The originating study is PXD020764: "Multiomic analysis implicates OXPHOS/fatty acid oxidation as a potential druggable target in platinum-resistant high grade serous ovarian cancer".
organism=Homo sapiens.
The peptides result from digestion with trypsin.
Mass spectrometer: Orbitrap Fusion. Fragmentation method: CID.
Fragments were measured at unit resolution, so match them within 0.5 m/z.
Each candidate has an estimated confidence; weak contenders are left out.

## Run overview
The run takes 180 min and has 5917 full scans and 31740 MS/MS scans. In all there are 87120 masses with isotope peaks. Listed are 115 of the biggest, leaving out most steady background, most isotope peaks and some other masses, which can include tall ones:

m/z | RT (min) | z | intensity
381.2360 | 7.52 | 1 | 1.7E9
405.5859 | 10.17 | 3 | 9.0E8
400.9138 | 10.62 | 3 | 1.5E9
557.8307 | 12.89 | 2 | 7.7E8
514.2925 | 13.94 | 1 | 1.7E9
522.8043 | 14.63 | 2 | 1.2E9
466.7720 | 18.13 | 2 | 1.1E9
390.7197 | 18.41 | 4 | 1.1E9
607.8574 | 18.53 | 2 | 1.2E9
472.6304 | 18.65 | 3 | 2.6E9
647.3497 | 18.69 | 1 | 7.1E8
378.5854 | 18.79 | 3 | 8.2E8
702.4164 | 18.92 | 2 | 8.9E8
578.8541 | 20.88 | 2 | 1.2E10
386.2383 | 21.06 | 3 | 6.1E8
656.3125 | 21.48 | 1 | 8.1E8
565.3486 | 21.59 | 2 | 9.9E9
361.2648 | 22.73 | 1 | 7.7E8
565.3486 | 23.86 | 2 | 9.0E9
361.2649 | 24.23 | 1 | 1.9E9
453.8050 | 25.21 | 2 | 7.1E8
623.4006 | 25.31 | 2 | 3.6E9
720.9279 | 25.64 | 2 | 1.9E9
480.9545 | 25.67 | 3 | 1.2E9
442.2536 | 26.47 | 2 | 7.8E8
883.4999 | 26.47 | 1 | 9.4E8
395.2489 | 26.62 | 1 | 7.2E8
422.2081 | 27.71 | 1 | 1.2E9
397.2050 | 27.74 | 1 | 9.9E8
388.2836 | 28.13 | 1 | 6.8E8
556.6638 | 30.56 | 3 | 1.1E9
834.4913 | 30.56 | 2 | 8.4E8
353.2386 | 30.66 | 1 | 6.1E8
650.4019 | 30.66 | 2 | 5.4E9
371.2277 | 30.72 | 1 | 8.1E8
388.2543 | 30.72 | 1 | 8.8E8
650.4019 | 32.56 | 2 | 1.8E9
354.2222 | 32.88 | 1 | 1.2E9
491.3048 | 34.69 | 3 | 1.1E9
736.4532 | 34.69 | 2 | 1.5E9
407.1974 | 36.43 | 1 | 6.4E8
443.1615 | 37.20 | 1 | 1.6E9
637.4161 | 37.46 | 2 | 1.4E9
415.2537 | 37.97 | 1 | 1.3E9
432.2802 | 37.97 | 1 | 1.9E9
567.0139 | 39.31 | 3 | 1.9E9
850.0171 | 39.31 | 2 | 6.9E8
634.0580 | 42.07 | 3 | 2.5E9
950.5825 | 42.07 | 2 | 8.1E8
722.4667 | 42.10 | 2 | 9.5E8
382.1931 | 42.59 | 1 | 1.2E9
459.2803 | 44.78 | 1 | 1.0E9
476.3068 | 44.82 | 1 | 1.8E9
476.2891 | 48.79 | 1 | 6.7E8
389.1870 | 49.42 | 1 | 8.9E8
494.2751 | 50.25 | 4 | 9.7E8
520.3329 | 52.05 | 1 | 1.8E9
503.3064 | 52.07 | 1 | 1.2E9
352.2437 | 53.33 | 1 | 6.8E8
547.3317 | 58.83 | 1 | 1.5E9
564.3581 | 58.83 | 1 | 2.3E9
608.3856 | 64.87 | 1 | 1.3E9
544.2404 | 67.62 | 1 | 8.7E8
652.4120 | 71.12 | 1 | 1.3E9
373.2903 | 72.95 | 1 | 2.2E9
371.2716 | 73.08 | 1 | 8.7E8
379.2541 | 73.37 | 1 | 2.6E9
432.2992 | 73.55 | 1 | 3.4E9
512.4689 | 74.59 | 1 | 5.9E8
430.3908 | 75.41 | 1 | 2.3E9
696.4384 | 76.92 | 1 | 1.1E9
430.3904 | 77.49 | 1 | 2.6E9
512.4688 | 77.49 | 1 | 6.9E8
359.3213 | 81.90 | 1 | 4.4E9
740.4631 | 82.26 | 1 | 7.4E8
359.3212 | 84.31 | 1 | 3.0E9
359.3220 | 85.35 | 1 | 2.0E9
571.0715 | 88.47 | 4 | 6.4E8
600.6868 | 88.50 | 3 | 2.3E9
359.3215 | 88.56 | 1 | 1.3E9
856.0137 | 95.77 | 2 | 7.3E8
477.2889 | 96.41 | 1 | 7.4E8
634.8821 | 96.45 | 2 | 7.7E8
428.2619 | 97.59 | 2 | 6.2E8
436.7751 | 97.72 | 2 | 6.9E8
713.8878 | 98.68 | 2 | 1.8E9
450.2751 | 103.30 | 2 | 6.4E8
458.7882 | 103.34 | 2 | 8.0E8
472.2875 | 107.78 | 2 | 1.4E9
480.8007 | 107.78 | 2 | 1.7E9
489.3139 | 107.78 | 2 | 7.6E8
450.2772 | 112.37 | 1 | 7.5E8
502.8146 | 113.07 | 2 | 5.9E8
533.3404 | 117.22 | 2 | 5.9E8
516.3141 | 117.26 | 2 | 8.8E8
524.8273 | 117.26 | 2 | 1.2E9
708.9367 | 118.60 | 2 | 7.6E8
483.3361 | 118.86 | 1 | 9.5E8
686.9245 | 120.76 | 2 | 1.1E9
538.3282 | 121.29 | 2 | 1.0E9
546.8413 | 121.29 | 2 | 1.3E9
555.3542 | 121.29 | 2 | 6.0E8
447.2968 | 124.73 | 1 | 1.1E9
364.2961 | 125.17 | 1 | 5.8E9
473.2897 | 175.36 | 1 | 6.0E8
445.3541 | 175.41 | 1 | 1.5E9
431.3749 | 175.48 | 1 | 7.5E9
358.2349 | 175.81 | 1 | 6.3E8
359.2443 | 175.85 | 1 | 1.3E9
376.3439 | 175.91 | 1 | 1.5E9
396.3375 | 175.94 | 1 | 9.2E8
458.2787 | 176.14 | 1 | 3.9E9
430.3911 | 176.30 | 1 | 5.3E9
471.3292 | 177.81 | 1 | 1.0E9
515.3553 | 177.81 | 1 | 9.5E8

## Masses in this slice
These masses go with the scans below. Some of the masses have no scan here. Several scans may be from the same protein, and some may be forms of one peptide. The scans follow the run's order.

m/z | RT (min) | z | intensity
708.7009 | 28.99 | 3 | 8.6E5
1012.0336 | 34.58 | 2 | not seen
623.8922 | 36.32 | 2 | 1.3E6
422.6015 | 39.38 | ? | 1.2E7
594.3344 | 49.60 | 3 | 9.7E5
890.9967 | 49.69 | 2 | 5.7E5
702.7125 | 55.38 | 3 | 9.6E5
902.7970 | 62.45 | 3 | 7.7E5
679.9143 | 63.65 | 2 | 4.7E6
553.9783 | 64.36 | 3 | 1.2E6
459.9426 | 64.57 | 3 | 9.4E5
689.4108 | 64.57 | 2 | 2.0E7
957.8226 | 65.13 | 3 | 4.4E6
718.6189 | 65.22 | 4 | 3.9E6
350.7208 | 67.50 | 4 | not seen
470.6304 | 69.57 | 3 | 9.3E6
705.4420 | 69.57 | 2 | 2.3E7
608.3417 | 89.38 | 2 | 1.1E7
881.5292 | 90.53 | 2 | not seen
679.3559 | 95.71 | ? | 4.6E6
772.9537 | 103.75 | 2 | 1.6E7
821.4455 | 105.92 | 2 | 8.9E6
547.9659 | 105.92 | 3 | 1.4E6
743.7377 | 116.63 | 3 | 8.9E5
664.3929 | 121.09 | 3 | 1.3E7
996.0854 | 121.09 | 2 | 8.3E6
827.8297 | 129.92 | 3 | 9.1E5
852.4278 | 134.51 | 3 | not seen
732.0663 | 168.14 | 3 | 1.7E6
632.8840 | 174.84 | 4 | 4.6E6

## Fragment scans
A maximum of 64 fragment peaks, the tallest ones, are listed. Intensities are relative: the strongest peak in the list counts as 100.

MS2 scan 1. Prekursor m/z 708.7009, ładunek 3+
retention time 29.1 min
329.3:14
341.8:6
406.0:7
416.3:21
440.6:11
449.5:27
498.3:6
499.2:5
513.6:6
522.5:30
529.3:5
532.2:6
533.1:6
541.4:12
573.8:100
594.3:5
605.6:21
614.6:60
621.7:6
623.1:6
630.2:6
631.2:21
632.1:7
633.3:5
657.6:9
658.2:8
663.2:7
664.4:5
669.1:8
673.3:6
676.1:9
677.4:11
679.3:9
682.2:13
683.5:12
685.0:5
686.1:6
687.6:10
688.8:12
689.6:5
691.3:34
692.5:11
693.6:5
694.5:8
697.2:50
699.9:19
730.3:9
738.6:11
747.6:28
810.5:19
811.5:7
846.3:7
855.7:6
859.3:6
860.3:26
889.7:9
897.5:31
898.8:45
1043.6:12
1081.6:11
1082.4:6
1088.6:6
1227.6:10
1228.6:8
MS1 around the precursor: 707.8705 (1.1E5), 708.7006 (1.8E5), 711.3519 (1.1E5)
Fragment assignments: y3+ at 329.3, y4+ at 416.3, y6+ at 631.2, y7+ at 730.3, y8+ at 859.3, y10+ at 1043.6, y10++ at 522.5, y12+ at 1227.6, y12++ at 614.6, y13++ at 658.2, b4+ at 682.2, b4++ at 341.8, b5+ at 810.5, b5++ at 406.0, b6+ at 897.5, b6++ at 449.5, b8+ at 1081.6, b8++ at 541.4, b12++ at 747.6, b15++ at 898.8, b11-H2O++ at 688.8, b12-H2O++ at 738.6, b15-H2O++ at 889.7, y6+ isotope at 632.1, b5+ isotope at 811.5, b8+ isotope at 1082.4, y12+ isotope at 1228.6
Best candidate: (tmt)-PANK(ac)QSPSPSEVSQSPGR - very strong
From: Peregrin (BRPF1, P55201)

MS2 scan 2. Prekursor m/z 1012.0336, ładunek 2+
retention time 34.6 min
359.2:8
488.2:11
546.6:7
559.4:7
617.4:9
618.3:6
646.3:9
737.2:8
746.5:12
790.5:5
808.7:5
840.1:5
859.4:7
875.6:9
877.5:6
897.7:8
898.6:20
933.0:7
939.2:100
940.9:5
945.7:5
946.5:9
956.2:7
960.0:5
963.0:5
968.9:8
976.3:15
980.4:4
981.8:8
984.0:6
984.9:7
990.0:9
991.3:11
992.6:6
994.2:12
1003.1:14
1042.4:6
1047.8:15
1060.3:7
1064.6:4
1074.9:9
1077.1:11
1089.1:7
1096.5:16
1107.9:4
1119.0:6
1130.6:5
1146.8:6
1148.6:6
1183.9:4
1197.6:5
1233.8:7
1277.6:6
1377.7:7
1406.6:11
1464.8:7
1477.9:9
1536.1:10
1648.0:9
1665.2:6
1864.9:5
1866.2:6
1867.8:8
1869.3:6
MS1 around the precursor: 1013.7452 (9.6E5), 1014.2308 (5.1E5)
Fragment assignments: y2+ at 546.6, y3+ at 617.4, y4+ at 746.5, y5+ at 875.6, y6+ at 946.5, y7+ at 1047.8, y8+ at 1146.8, y9+ at 1233.8, y11+ at 1377.7, y12+ at 1464.8, b2+ at 488.2, b3+ at 559.4, b4+ at 646.3, b6+ at 790.5, b7+ at 877.5, b8+ at 976.3, b10+ at 1148.6, b11+ at 1277.6, b12+ at 1406.6, b13+ at 1477.9, b14+ at 1648.0, b7-H2O+ at 859.4, b10-H2O+ at 1130.6, precursor-H2O++ at 1003.1
Best candidate: (tmt)-EEASGSSVTAEEAK(ac)K(tmt) - very strong
From: X-ray repair cross-complementing protein 5 (XRCC5, P13010)

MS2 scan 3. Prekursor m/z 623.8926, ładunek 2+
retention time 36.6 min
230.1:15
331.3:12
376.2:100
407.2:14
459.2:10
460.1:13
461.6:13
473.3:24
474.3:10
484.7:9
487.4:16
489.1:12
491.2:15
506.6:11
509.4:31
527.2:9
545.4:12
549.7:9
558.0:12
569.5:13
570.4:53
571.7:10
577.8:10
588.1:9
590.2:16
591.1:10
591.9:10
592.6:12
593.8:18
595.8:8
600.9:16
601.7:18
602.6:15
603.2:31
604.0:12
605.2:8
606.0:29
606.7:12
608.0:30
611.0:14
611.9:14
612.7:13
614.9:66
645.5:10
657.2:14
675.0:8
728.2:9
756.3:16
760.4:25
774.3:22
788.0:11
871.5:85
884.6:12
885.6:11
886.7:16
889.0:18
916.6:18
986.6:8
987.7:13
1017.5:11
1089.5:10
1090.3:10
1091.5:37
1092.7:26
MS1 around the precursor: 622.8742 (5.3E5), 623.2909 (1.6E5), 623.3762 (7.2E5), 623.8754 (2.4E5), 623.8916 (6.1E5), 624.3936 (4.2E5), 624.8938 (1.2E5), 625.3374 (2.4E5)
Fragment assignments: y1+ at 376.2, y2+ at 491.2, y3+ at 590.2, y4+ at 760.4, y6+ at 916.6, b1+ at 331.3, b3+ at 487.4, b4+ at 657.2, b5+ at 756.3, b6+ at 871.5, a3+ at 459.2, precursor-H2O++ at 614.9
Best candidate: (tmt)-TGVK(ac)VDK(tmt) - very strong
From: Rho GDP-dissociation inhibitor 2 (ARHGDIB, P52566)

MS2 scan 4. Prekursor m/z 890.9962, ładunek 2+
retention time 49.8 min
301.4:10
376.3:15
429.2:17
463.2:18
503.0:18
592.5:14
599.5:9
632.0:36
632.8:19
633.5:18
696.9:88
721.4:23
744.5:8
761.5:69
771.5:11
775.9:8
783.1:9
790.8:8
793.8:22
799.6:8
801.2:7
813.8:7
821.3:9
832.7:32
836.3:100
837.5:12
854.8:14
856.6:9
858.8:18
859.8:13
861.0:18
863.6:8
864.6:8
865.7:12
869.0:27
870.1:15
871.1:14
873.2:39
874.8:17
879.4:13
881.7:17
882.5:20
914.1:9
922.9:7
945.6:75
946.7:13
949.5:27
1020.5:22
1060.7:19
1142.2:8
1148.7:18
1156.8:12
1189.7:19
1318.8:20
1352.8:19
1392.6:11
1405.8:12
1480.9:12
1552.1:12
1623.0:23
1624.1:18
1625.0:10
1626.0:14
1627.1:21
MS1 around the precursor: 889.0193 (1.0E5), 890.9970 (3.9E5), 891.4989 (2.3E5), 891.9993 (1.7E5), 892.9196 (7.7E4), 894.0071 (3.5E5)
Fragment assignments: y1+ at 376.3, y2+ at 463.2, y3+ at 633.5, y4+ at 761.5, y5+ at 832.7, y6+ at 945.6, y7+ at 1060.7, y8+ at 1189.7, y9+ at 1352.8, y10+ at 1480.9, b1+ at 301.4, b2+ at 429.2, b3+ at 592.5, b4+ at 721.4, b5+ at 836.3, b6+ at 949.5, b7+ at 1020.5, b8+ at 1148.7, b9+ at 1318.8, b10+ at 1405.8, y4-NH3+ at 744.5, b5+ isotope at 837.5, y6+ isotope at 946.7
Best candidate: (tmt)-AQYEDIAQK(ac)SK(tmt) - very strong
From: Keratin, type II cytoskeletal 1 (KRT1, P04264) (or a close relative), a common contaminant

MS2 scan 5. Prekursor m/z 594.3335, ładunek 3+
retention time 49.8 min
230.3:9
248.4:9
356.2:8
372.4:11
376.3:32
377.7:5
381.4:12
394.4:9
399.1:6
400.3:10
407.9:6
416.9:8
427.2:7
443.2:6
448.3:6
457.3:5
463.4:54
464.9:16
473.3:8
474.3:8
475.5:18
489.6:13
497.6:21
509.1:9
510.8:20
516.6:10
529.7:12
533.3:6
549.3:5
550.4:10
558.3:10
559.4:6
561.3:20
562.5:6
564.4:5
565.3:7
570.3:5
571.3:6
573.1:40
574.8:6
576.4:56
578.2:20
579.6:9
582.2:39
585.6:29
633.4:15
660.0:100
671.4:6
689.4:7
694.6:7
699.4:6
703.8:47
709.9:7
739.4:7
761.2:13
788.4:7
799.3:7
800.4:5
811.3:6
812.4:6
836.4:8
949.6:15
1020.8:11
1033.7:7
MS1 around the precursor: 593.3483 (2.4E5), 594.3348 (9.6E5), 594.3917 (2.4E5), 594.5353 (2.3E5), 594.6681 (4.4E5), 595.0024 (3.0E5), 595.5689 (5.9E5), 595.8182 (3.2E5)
Same neutral mass as scan 4, at another charge and at about the same time. The peaks in common include that scan's b5+, b6+, y1+, y2+ and y3+.
Fragment assignments: y1+ at 376.3, y2+ at 463.4, y3+ at 633.4, y4++ at 381.4, y5++ at 416.9, y6++ at 473.3, b5+ at 836.4, b6+ at 949.6, b6++ at 475.5, b7++ at 510.8, b8++ at 574.8, b9++ at 660.0, b10++ at 703.8, a3+ at 564.4
Best candidate: (tmt)-AQYEDIAQK(ac)SK(tmt) - very strong
From: Keratin, type II cytoskeletal 1 (KRT1, P04264) (or a close relative), a common contaminant

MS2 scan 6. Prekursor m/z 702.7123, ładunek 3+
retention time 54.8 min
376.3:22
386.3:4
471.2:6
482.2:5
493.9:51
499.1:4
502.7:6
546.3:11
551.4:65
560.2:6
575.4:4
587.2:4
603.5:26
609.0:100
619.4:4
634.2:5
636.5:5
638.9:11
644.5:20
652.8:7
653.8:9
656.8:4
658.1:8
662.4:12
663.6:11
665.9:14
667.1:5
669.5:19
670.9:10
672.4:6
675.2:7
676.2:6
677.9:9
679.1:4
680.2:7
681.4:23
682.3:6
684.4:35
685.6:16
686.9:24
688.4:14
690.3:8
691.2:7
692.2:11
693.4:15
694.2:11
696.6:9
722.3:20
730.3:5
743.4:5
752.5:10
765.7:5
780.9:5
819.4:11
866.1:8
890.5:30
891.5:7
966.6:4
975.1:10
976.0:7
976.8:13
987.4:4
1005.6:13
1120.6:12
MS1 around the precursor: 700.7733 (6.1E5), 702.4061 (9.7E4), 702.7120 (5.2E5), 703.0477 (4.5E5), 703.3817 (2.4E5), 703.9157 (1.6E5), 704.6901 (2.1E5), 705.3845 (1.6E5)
Fragment assignments: y1+ at 376.3, y2+ at 546.3, y3+ at 603.5, y5+ at 819.4, y6+ at 890.5, y7+ at 1005.6, y8+ at 1120.6, b1+ at 386.3, b6++ at 493.9, b7++ at 551.4, b8++ at 609.0, b9++ at 644.5, b11++ at 752.5, b12++ at 780.9, b13++ at 866.1, b11-H2O++ at 743.4, y6+ isotope at 891.5
Best candidate: (tmt)-RLPQFDDDADTGK(ac)K(tmt) - very strong
From: Zinc finger HIT domain-containing protein 1 (ZNHIT1, O43257)

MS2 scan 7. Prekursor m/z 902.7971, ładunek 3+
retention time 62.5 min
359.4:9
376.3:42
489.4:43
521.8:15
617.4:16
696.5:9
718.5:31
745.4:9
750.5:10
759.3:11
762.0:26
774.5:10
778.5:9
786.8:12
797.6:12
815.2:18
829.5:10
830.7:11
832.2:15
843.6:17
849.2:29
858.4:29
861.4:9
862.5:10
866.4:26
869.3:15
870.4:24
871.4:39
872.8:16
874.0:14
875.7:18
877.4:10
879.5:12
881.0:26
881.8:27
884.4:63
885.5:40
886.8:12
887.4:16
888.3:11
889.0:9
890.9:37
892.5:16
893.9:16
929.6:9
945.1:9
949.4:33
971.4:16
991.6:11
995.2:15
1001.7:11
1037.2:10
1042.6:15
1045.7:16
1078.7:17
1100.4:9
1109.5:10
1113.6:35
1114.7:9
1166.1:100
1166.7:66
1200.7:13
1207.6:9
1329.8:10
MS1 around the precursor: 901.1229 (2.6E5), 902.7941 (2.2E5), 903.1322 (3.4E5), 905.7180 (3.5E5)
Fragment assignments: y1+ at 376.3, y2+ at 489.4, y3+ at 617.4, y4+ at 718.5, y6+ at 991.6, y7+ at 1078.7, y8+ at 1207.6, y11++ at 797.6, b6+ at 843.6, b7+ at 971.4, b8+ at 1042.6, b9+ at 1113.6, b10+ at 1200.7, b11+ at 1329.8, b12++ at 750.5, b13++ at 815.2, b14++ at 858.4, b16++ at 995.2, b17++ at 1045.7, b18++ at 1109.5, b19++ at 1166.1, b1+ or y1-NH3+ at 359.4, b9+ isotope at 1114.7
Best candidate: (tmt)-EGGNQQQAASEK(ac)ESC(cam)ITQLK(tmt) - very strong
From: Golgin subfamily A member 4 (GOLGA4, Q13439)

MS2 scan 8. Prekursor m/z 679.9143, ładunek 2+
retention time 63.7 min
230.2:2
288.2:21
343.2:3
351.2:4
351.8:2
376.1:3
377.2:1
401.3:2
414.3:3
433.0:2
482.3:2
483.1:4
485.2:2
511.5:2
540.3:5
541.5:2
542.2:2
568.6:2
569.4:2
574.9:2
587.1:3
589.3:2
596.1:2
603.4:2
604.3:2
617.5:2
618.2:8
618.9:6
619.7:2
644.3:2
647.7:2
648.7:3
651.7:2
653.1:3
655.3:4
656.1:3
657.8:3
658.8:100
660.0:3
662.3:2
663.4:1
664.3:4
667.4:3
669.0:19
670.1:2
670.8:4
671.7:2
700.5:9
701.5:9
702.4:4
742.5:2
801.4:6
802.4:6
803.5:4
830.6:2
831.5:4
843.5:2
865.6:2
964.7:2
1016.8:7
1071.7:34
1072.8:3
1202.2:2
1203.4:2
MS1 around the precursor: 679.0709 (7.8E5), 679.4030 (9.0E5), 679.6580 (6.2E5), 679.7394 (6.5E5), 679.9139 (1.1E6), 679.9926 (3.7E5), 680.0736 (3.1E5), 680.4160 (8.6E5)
Fragment assignments: y2+ at 288.2, y9+ at 1016.8, b1+ at 343.2, b2+ at 414.3, b3+ at 485.2, b5+ at 742.5, b6+ at 843.5, b8+ at 1071.7, b8+ isotope at 1072.8
Best candidate: (tmt)-IAASK(ac)TIDIR - strong
From: Origin recognition complex subunit 1 (ORC1, Q13415)

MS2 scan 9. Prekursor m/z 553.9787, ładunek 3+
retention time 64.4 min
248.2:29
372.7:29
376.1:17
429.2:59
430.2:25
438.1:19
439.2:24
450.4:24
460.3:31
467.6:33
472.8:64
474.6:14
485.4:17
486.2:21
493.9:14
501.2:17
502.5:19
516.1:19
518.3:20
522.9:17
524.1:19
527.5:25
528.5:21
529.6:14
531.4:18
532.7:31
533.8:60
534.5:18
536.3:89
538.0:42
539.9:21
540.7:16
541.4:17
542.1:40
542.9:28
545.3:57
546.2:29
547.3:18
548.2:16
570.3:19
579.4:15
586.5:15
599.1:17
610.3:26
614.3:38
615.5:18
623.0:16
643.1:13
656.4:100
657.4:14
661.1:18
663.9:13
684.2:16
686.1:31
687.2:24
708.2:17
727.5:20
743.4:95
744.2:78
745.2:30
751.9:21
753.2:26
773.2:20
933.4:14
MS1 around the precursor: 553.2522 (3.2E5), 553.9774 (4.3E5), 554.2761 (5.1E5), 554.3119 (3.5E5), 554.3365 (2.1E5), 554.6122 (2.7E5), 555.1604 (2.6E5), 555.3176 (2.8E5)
Fragment assignments: y6+ at 610.3, y7+ at 773.2, y8+ at 933.4, y8++ at 467.6, y9++ at 524.1, b3+ at 501.2, b4+ at 614.3, b5+ at 727.5, b9++ at 623.0, b11++ at 708.2, b12++ at 743.4, b8-H2O++ at 545.3
Best candidate: (tmt)-SALILC(cam)YGHVAAR - very strong
From: Maestro heat-like repeat-containing protein family member 1 (MROH1, Q8NDA8)

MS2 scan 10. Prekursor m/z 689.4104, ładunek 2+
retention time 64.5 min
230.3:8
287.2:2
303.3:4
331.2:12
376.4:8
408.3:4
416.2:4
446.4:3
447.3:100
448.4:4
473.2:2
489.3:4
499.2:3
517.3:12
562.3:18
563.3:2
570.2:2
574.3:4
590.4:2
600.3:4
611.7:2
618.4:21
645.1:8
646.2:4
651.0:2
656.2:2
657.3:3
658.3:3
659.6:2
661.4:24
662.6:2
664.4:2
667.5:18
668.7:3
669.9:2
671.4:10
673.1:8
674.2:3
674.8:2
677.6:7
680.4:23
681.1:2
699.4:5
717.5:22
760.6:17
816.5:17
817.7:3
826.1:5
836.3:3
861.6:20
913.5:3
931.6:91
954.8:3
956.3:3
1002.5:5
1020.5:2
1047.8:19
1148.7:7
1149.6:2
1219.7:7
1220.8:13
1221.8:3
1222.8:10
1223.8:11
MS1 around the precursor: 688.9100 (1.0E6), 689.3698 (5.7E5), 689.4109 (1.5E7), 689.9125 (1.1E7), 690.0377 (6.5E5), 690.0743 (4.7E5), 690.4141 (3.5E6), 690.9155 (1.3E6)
Fragment assignments: y1+ at 376.4, y2+ at 447.3, y3+ at 562.3, y4+ at 661.4, y5+ at 760.6, y6+ at 861.6, y7+ at 1047.8, b1+ at 331.2, b2+ at 517.3, b3+ at 618.4, b4+ at 717.5, b5+ at 816.5, b6+ at 931.6, b7+ at 1002.5, b2-H2O+ at 499.2, b3-H2O+ at 600.3, b4-H2O+ at 699.4, b6-H2O+ at 913.5, a1+ at 303.3, a2+ at 489.3, a3+ at 590.4, precursor-H2O++ at 680.4, y2+ isotope at 448.4, y3+ isotope at 563.3, b5+ isotope at 817.7
Best candidate: (tmt)-TWTVVDAK(tmt) - very strong
From: X-ray repair cross-complementing protein 5 (XRCC5, P13010)

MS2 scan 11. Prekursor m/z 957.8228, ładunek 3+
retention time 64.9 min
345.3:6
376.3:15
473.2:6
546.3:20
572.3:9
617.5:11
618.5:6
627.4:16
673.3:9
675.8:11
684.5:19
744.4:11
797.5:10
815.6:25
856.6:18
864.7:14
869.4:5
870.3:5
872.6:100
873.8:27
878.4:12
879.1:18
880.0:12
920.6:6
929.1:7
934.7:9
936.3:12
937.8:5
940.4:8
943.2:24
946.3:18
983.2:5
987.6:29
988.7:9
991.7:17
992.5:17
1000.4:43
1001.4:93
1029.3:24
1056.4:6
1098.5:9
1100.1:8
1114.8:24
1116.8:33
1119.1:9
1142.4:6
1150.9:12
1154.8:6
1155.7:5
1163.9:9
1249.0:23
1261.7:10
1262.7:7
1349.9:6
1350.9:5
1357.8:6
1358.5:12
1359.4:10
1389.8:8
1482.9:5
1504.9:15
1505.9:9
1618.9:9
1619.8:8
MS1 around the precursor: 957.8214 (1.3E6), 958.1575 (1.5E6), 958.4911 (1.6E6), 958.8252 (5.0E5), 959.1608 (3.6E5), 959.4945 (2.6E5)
Fragment assignments: y1+ at 376.3, y2+ at 546.3, y3+ at 617.5, y5+ at 815.6, y7+ at 987.6, y8+ at 1116.8, y9++ at 627.4, y10++ at 684.5, y11+ at 1482.9, y14++ at 936.3, y17++ at 1100.1, y18++ at 1150.9, b1+ at 345.3, b2+ at 473.2, b3+ at 572.3, b4+ at 673.3, b5+ at 744.4, b7+ at 1001.4, b8+ at 1114.8, b9+ at 1261.7, b10+ at 1389.8, b11+ at 1504.9, b12+ at 1618.9, b13++ at 878.4, b14++ at 943.2, b16++ at 1029.3, b19++ at 1163.9, b20++ at 1249.0, b13-H2O++ at 869.4, b18-H2O++ at 1119.1, b19-H2O++ at 1154.8, y6+ or b6+ at 872.6, b15-H2O++ or y15-H2O++ at 991.7, y15++ or b15++ at 1000.4, y7+ isotope at 988.7, b9+ isotope at 1262.7, b11+ isotope at 1505.9, b12+ isotope at 1619.8
Best candidate: (tmt)-DQVTAQEIFQDNHEDGPTAK(ac)K(tmt) - very strong
From: X-ray repair cross-complementing protein 5 (XRCC5, P13010)

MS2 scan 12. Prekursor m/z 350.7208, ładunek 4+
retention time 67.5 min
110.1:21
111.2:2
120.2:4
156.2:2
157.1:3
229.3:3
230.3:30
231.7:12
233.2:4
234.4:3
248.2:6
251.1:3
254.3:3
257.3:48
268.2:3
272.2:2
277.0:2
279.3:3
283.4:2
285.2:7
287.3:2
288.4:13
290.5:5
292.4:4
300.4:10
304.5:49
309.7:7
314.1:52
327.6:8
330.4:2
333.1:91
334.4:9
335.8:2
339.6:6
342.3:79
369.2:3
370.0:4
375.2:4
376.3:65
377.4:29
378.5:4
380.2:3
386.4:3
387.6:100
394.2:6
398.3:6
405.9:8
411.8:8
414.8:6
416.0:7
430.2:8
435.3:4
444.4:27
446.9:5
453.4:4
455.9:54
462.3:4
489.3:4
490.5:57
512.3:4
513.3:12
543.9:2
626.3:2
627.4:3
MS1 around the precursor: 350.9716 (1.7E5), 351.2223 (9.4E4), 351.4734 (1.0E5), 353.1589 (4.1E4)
Fragment assignments: y1+ at 376.3, y2++ at 257.3, y4++ at 387.6, y5++ at 455.9, y5+++ at 304.5, b2+ at 490.5, b3+ at 627.4, b5++ at 444.4, b3++ or y3++ at 314.1, y6+++ or b6+++ at 342.3, y2+ or b6++ at 513.3, Imm-H at 110.1, Imm-F at 120.2
Best candidate: (tmt)-FIHFLHK(tmt) - very strong
From: F-box only protein 50 (NCCRP1, Q6ZVX7)

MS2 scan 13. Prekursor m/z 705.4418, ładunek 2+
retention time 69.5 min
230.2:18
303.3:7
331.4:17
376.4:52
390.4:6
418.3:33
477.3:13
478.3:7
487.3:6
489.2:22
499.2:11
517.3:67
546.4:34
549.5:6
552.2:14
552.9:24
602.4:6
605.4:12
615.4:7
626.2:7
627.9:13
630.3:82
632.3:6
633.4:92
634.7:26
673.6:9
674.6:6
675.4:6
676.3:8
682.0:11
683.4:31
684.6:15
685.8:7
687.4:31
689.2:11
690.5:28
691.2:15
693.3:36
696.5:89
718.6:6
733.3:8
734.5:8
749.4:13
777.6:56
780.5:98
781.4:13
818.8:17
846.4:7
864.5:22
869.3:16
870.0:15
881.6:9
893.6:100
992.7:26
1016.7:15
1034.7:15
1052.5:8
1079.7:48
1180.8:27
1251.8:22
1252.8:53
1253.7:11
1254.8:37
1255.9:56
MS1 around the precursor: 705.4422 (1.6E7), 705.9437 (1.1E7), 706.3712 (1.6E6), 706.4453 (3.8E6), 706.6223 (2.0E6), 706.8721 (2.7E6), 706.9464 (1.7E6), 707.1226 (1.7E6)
Fragment assignments: y1+ at 376.4, y2+ at 546.4, y3+ at 633.4, y4+ at 780.5, y5+ at 893.6, y6+ at 992.7, y7+ at 1079.7, b1+ at 331.4, b2+ at 418.3, b3+ at 517.3, b4+ at 630.3, b5+ at 777.6, b6+ at 864.5, b7+ at 1034.7, y3-H2O+ at 615.4, b3-H2O+ at 499.2, b6-H2O+ at 846.4, b7-H2O+ at 1016.7, a1+ at 303.3, a2+ at 390.4, a3+ at 489.2, a4+ at 602.4, precursor-H2O++ at 696.5, y4+ isotope at 781.4
Best candidate: (tmt)-TSVLFSK(ac)K(tmt) - very strong
From: Peregrin (BRPF1, P55201)

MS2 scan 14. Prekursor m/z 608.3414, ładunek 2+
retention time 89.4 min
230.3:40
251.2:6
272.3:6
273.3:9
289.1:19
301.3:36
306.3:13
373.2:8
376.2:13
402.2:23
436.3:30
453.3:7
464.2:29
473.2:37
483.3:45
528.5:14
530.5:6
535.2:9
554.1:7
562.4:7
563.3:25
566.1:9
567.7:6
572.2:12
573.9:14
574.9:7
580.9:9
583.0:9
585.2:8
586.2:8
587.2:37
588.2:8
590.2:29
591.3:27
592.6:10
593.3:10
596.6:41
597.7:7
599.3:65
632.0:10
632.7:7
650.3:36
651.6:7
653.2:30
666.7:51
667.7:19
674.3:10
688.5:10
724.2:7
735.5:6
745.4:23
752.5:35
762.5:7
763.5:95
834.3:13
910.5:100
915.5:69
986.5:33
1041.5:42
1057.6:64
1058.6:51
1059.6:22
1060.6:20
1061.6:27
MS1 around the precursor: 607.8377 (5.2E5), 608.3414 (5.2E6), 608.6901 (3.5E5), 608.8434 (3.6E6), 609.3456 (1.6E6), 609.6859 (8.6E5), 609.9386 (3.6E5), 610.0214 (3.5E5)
Fragment assignments: y2+ at 306.3, y3+ at 453.3, y4+ at 566.1, y5+ at 653.2, y6+ at 752.5, y7+ at 915.5, b1+ at 301.3, b2+ at 464.2, b3+ at 563.3, b4+ at 650.3, b5+ at 763.5, b6+ at 910.5, b7+ at 1041.5, y2-NH3+ at 289.1, b5-H2O+ at 745.4, a1+ at 273.3, a2+ at 436.3, a3+ at 535.2, precursor-H2O++ at 599.3
Best candidate: (tmt)-AYVSLFMR - very strong
From: Chromodomain-helicase-DNA-binding protein 4 (CHD4, Q14839) (or a close relative)

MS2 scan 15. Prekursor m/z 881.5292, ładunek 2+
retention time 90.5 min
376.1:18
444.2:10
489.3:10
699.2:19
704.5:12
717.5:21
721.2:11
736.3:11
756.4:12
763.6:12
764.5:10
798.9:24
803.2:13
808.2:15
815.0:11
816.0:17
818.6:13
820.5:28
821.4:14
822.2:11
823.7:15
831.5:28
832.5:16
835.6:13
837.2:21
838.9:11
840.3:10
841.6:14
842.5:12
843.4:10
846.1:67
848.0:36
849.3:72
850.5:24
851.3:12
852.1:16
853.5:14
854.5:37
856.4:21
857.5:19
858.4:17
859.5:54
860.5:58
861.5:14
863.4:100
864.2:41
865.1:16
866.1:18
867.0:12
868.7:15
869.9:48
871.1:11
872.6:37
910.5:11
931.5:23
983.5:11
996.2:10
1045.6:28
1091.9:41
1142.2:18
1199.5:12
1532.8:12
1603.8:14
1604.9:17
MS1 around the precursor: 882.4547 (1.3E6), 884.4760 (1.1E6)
Against scan 10, this peptide measures about 384.24 Da heavier. Shared peaks include scan 10's b6+ and y1+. Shifted by that mass: that scan's y2+ to 831.5 (y5+ here), y4+ to 1045.6 (y7+ here).
Fragment assignments: y1+ at 376.1, y5+ at 831.5, y7+ at 1045.6, b6+ at 931.5, y2+ or a2+ at 489.3, precursor-H2O++ at 872.6, y5+ isotope at 832.5
Best candidate: (tmt)-TWTVVDAK(ac)TLK(tmt) - strong
From: X-ray repair cross-complementing protein 5 (XRCC5, P13010)

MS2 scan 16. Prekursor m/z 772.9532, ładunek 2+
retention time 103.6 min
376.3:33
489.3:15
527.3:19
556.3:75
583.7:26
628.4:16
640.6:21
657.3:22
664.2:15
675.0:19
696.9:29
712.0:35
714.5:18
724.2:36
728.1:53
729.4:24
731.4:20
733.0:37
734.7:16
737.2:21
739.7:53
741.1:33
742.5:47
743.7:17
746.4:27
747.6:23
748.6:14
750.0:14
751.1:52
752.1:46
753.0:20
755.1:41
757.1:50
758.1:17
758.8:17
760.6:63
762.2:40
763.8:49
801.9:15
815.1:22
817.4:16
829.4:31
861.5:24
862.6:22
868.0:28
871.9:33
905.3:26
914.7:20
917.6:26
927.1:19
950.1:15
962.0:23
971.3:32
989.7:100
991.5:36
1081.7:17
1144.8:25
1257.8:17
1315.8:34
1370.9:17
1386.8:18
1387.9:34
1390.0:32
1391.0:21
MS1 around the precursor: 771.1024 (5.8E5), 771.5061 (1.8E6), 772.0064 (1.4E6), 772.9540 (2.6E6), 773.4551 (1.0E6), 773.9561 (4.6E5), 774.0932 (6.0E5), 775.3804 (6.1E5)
Fragment assignments: -
Best candidate: no confident match

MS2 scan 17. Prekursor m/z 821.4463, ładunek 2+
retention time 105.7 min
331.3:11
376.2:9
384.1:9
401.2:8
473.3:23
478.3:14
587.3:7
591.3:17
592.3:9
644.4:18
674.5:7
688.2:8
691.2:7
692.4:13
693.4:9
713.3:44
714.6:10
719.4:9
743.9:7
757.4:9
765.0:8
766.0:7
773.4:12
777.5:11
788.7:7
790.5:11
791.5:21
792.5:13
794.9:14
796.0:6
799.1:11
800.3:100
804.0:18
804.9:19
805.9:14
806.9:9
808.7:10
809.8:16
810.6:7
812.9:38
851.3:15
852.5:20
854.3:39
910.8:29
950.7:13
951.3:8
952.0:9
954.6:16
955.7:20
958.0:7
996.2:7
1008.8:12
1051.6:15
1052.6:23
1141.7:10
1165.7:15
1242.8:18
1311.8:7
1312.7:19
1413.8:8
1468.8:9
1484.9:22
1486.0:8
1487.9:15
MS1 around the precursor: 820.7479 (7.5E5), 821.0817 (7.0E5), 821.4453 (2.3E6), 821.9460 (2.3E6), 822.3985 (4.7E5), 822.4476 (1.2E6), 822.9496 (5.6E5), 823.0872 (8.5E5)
Fragment assignments: y3+ at 401.2, y5+ at 688.2, y6+ at 851.3, y8+ at 1051.6, y10+ at 1311.8, b1+ at 331.3, b2+ at 478.3, b3+ at 591.3, b4+ at 692.4, b5+ at 791.5, b6+ at 954.6, y3-NH3+ at 384.1, b4-H2O+ at 674.5, b5-H2O+ at 773.4, precursor-H2O++ at 812.9, b3+ isotope at 592.3, b5+ isotope at 792.5
Best candidate: (tmt)-TFLTVYWTPER - very strong
From: Intercellular adhesion molecule 1 (ICAM1, P05362)

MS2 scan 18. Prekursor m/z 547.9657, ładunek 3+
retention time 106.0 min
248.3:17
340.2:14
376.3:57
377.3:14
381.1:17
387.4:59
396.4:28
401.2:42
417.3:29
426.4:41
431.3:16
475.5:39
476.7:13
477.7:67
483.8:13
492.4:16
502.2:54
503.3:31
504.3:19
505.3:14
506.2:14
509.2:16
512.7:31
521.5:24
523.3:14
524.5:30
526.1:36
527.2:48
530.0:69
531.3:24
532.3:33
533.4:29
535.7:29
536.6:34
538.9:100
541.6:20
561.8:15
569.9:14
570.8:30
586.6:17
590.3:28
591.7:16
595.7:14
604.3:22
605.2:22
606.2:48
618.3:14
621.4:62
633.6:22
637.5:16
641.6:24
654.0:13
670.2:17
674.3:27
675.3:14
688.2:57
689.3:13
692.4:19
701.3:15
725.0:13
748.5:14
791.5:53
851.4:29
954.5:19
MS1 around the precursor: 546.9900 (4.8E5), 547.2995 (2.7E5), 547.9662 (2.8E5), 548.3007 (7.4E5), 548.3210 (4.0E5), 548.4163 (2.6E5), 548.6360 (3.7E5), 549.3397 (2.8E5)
The same neutral mass as scan 17, at another charge and at about the same time. Recurring here: that scan's b4+, b5+, b6+, y3+, y5+ and y6+.
Fragment assignments: y3+ at 401.2, y4+ at 502.2, y5+ at 688.2, y6+ at 851.4, y6++ at 426.4, y7++ at 475.5, y8++ at 526.1, b4+ at 692.4, b5+ at 791.5, b5++ at 396.4, b6+ at 954.5, b6++ at 477.7, b7++ at 570.8, b8++ at 621.4, b5-H2O++ at 387.4, y5+ isotope at 689.3
Best candidate: (tmt)-TFLTVYWTPER - very strong
From: Intercellular adhesion molecule 1 (ICAM1, P05362)

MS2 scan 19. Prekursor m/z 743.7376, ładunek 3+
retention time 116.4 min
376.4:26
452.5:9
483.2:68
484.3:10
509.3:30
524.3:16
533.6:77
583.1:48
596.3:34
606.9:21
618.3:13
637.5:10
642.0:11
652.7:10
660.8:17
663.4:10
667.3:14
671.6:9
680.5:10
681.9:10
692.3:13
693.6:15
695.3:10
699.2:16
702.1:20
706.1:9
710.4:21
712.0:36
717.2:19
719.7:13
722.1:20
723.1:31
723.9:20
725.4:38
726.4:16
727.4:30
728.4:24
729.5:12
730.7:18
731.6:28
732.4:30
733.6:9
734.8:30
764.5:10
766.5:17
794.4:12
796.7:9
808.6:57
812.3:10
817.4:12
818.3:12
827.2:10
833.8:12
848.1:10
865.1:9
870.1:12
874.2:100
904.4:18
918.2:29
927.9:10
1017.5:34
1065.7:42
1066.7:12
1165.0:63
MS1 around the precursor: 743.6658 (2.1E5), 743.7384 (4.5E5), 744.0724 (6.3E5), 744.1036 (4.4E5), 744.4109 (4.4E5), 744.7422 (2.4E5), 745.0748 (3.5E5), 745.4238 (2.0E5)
Fragment assignments: y4+ at 483.2, y5+ at 596.3, y6+ at 766.5, y9+ at 1065.7, y9++ at 533.6, y10++ at 606.9, y11++ at 663.4, b6+ at 904.4, b7+ at 1017.5, b8++ at 583.1, b10++ at 681.9, b11++ at 732.4, b12++ at 817.4, b13++ at 874.2, b12-H2O++ at 808.6, b13-H2O++ at 865.1, y4+ isotope at 484.3, y9+ isotope at 1066.7
Best candidate: (tmt)-TDTLEDLFPTTK(ac)IPNPR - strong
From: X-ray repair cross-complementing protein 5 (XRCC5, P13010)

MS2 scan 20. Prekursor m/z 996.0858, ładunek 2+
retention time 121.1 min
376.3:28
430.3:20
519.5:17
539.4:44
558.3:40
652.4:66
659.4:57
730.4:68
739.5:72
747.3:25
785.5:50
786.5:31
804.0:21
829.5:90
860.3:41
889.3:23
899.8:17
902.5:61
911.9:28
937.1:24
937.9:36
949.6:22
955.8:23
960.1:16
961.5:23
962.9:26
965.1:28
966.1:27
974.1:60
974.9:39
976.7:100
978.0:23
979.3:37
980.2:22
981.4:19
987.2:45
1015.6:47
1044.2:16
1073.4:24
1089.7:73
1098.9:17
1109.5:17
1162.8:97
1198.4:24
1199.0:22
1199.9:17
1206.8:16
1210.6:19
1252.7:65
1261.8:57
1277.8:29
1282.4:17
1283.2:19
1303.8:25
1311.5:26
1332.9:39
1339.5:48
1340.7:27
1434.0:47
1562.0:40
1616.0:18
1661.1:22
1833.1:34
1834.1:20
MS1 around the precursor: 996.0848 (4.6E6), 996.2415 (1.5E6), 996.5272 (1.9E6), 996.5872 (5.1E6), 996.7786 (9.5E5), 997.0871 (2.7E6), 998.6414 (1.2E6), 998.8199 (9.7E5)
Fragment assignments: y1+ at 376.3, y2+ at 539.4, y3+ at 652.4, y4+ at 739.5, y5+ at 902.5, y6+ at 1015.6, y7+ at 1162.8, y8+ at 1261.8, y9+ at 1332.9, y10+ at 1434.0, y11+ at 1562.0, y12+ at 1661.1, b2+ at 430.3, b3+ at 558.3, b4+ at 659.4, b5+ at 730.4, b6+ at 829.5, b8+ at 1089.7, b9+ at 1252.7, b12+ at 1616.0, precursor-H2O++ at 987.2
Best candidate: (tmt)-TVQTAVFLYSLYK(tmt) - very strong
From: Chromodomain-helicase-DNA-binding protein 4 (CHD4, Q14839)

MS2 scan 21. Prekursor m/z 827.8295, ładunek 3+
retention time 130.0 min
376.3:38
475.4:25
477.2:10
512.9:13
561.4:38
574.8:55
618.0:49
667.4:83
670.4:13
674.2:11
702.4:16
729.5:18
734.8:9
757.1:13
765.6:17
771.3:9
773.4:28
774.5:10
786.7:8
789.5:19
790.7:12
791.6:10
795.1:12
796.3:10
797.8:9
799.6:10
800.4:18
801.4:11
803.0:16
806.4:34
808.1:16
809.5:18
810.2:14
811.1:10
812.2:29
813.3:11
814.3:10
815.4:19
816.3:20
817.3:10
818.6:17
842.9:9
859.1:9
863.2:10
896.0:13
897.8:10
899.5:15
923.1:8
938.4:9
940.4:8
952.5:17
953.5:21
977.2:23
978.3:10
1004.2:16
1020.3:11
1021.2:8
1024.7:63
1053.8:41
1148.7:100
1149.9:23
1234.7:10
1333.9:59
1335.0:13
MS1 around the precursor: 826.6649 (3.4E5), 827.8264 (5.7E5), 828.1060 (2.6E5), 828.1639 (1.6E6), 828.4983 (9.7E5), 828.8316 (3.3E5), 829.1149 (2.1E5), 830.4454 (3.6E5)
Fragment assignments: y1+ at 376.3, y2+ at 475.4, y4+ at 702.4, y5+ at 789.5, y6+ at 952.5, y8+ at 1148.7, y8++ at 574.8, y11++ at 729.5, b4+ at 670.4, b7+ at 953.5, b8+ at 1024.7, b9++ at 561.4, b10+ at 1234.7, b10++ at 618.0, b11+ at 1333.9, b11++ at 667.4, b17++ at 1004.2, b18++ at 1053.8, y5+ isotope at 790.7, y8+ isotope at 1149.9, b11+ isotope at 1335.0
Best candidate: (tmt)-LVLDPGEAPLVPVYSGK(ac)VK(tmt) - very strong
From: NFATC2-interacting protein (NFATC2IP, Q8NCF5)

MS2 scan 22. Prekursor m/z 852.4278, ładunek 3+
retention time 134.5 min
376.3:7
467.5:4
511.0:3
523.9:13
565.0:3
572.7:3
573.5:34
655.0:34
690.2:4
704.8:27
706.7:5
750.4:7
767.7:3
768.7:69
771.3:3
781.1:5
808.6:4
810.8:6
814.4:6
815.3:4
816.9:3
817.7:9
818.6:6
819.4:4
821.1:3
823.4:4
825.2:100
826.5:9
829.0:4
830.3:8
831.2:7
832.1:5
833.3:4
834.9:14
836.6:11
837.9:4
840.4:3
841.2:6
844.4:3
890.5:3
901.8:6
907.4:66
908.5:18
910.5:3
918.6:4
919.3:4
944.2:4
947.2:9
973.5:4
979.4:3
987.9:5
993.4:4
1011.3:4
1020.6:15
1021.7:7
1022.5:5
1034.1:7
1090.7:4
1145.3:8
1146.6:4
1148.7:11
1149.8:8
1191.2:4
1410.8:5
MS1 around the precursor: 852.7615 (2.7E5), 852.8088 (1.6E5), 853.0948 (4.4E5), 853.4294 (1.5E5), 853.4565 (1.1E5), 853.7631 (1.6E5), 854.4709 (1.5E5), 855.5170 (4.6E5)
Fragment assignments: y7+ at 907.4, y8+ at 1020.6, y9+ at 1148.7, y11+ at 1410.8, b6++ at 523.9, b7++ at 573.5, b8++ at 655.0, b9++ at 704.8, b10++ at 768.7, b11++ at 825.2, b13++ at 947.2, b17++ at 1191.2, y7+ isotope at 908.5, y8+ isotope at 1021.7, y9+ isotope at 1149.8
Best candidate: (tmt)-HNYEC(cam)LVYVQLPFMEDLR - very strong
From: X-ray repair cross-complementing protein 5 (XRCC5, P13010)

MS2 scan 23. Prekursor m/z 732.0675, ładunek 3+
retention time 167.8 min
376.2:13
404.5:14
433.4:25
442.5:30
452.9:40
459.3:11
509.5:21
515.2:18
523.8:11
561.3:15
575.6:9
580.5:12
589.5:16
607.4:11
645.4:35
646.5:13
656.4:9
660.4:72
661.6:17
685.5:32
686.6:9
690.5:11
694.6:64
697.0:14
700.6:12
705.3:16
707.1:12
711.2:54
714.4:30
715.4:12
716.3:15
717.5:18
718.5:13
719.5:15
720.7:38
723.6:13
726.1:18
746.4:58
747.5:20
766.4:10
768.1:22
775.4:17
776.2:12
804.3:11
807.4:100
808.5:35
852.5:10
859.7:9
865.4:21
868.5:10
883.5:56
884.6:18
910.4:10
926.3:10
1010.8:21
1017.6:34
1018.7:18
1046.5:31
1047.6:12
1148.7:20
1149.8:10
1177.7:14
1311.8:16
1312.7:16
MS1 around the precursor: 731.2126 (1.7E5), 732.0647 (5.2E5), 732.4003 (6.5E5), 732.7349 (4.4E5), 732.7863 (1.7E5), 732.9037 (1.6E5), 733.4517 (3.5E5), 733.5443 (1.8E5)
Fragment assignments: y4+ at 459.3, y5+ at 645.4, y6+ at 746.4, y7+ at 883.5, y7++ at 442.5, y8+ at 1046.5, y8++ at 523.8, y9+ at 1177.7, y9++ at 589.5, y11++ at 694.6, y12++ at 768.1, b4+ at 660.4, b5+ at 807.4, b6++ at 452.9, b7+ at 1017.6, b8+ at 1148.7, b9+ at 1311.8, b9++ at 656.4, b11++ at 775.4, b12++ at 868.5, b15++ at 1010.8, y9-H2O++ at 580.5, b11-H2O++ at 766.4, b12-H2O++ at 859.7, precursor-H2O+++ at 726.1, y5+ isotope at 646.5, b4+ isotope at 661.6, y6+ isotope at 747.5, b5+ isotope at 808.5, y7+ isotope at 884.6, b7+ isotope at 1018.7, y8+ isotope at 1047.6, b8+ isotope at 1149.8, b9+ isotope at 1312.7
Best candidate: (tmt)-FALVFPLMYHTWNGIR - very strong
From: Succinate dehydrogenase cytochrome b560 subunit, mitochondrial (SDHC, Q99643)

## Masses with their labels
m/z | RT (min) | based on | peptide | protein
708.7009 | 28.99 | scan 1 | (tmt)-PANK(ac)QSPSPSEVSQSPGR | BRPF1
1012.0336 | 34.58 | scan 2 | (tmt)-EEASGSSVTAEEAK(ac)K(tmt) | XRCC5
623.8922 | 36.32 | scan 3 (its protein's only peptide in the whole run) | (tmt)-TGVK(ac)VDK(tmt) | ARHGDIB (rests on one peptide)
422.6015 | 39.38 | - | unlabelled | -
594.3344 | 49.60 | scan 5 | (tmt)-AQYEDIAQK(ac)SK(tmt) | KRT1 (or a close relative), a contaminant
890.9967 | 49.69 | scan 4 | (tmt)-AQYEDIAQK(ac)SK(tmt) | KRT1 (or a close relative), a contaminant
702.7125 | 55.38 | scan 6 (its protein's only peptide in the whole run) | (tmt)-RLPQFDDDADTGK(ac)K(tmt) | ZNHIT1 (rests on one peptide)
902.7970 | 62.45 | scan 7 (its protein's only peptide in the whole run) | (tmt)-EGGNQQQAASEK(ac)ESC(cam)ITQLK(tmt) | GOLGA4 (rests on one peptide)
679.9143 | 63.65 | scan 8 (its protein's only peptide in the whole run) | (tmt)-IAASK(ac)TIDIR | ORC1 (rests on one peptide)
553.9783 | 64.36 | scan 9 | (tmt)-SALILC(cam)YGHVAAR | MROH1
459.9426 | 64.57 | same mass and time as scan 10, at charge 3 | (tmt)-TWTVVDAK(tmt) | XRCC5
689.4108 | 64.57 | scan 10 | (tmt)-TWTVVDAK(tmt) | XRCC5
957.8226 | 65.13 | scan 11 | (tmt)-DQVTAQEIFQDNHEDGPTAK(ac)K(tmt) | XRCC5
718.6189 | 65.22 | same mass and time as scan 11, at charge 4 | (tmt)-DQVTAQEIFQDNHEDGPTAK(ac)K(tmt) | XRCC5
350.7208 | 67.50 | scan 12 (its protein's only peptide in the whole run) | (tmt)-FIHFLHK(tmt) | NCCRP1 (rests on one peptide)
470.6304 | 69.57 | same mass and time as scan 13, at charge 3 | (tmt)-TSVLFSK(ac)K(tmt) | BRPF1
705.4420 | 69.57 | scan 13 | (tmt)-TSVLFSK(ac)K(tmt) | BRPF1
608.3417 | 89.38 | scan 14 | (tmt)-AYVSLFMR | CHD4 (or a close relative)
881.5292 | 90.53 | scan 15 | (tmt)-TWTVVDAK(ac)TLK(tmt) | XRCC5
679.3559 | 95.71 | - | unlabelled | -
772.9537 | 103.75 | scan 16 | unlabelled | -
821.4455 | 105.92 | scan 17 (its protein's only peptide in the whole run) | (tmt)-TFLTVYWTPER | ICAM1 (rests on one peptide)
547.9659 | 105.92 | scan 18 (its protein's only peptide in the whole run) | (tmt)-TFLTVYWTPER | ICAM1 (rests on one peptide)
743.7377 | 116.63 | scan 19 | (tmt)-TDTLEDLFPTTK(ac)IPNPR | XRCC5
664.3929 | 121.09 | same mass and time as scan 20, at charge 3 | (tmt)-TVQTAVFLYSLYK(tmt) | CHD4
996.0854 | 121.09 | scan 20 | (tmt)-TVQTAVFLYSLYK(tmt) | CHD4
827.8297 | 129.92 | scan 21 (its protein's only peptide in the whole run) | (tmt)-LVLDPGEAPLVPVYSGK(ac)VK(tmt) | NFATC2IP (rests on one peptide)
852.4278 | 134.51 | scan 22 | (tmt)-HNYEC(cam)LVYVQLPFMEDLR | XRCC5
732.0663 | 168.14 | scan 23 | (tmt)-FALVFPLMYHTWNGIR | SDHC
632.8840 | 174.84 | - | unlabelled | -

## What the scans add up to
- Scans 1 and 13: 2 peptides of Peregrin (BRPF1, P55201). These scans cover residues 70-87 and 890-897 of its 1214 residues.
- Scans 2, 10, 11, 15, 19 and 22: 6 peptides of X-ray repair cross-complementing protein 5 (XRCC5, P13010). These scans cover residues 275-285, 414-431, 470-486, 546-566 and 689-703 of its 732 residues.
- Scans 14 and 20: 2 peptides of Chromodomain-helicase-DNA-binding protein 4 (CHD4, Q14839). These scans cover residues 758-770 and 1458-1465 of its 1912 residues. 1 of the peptides could also come from a close relative.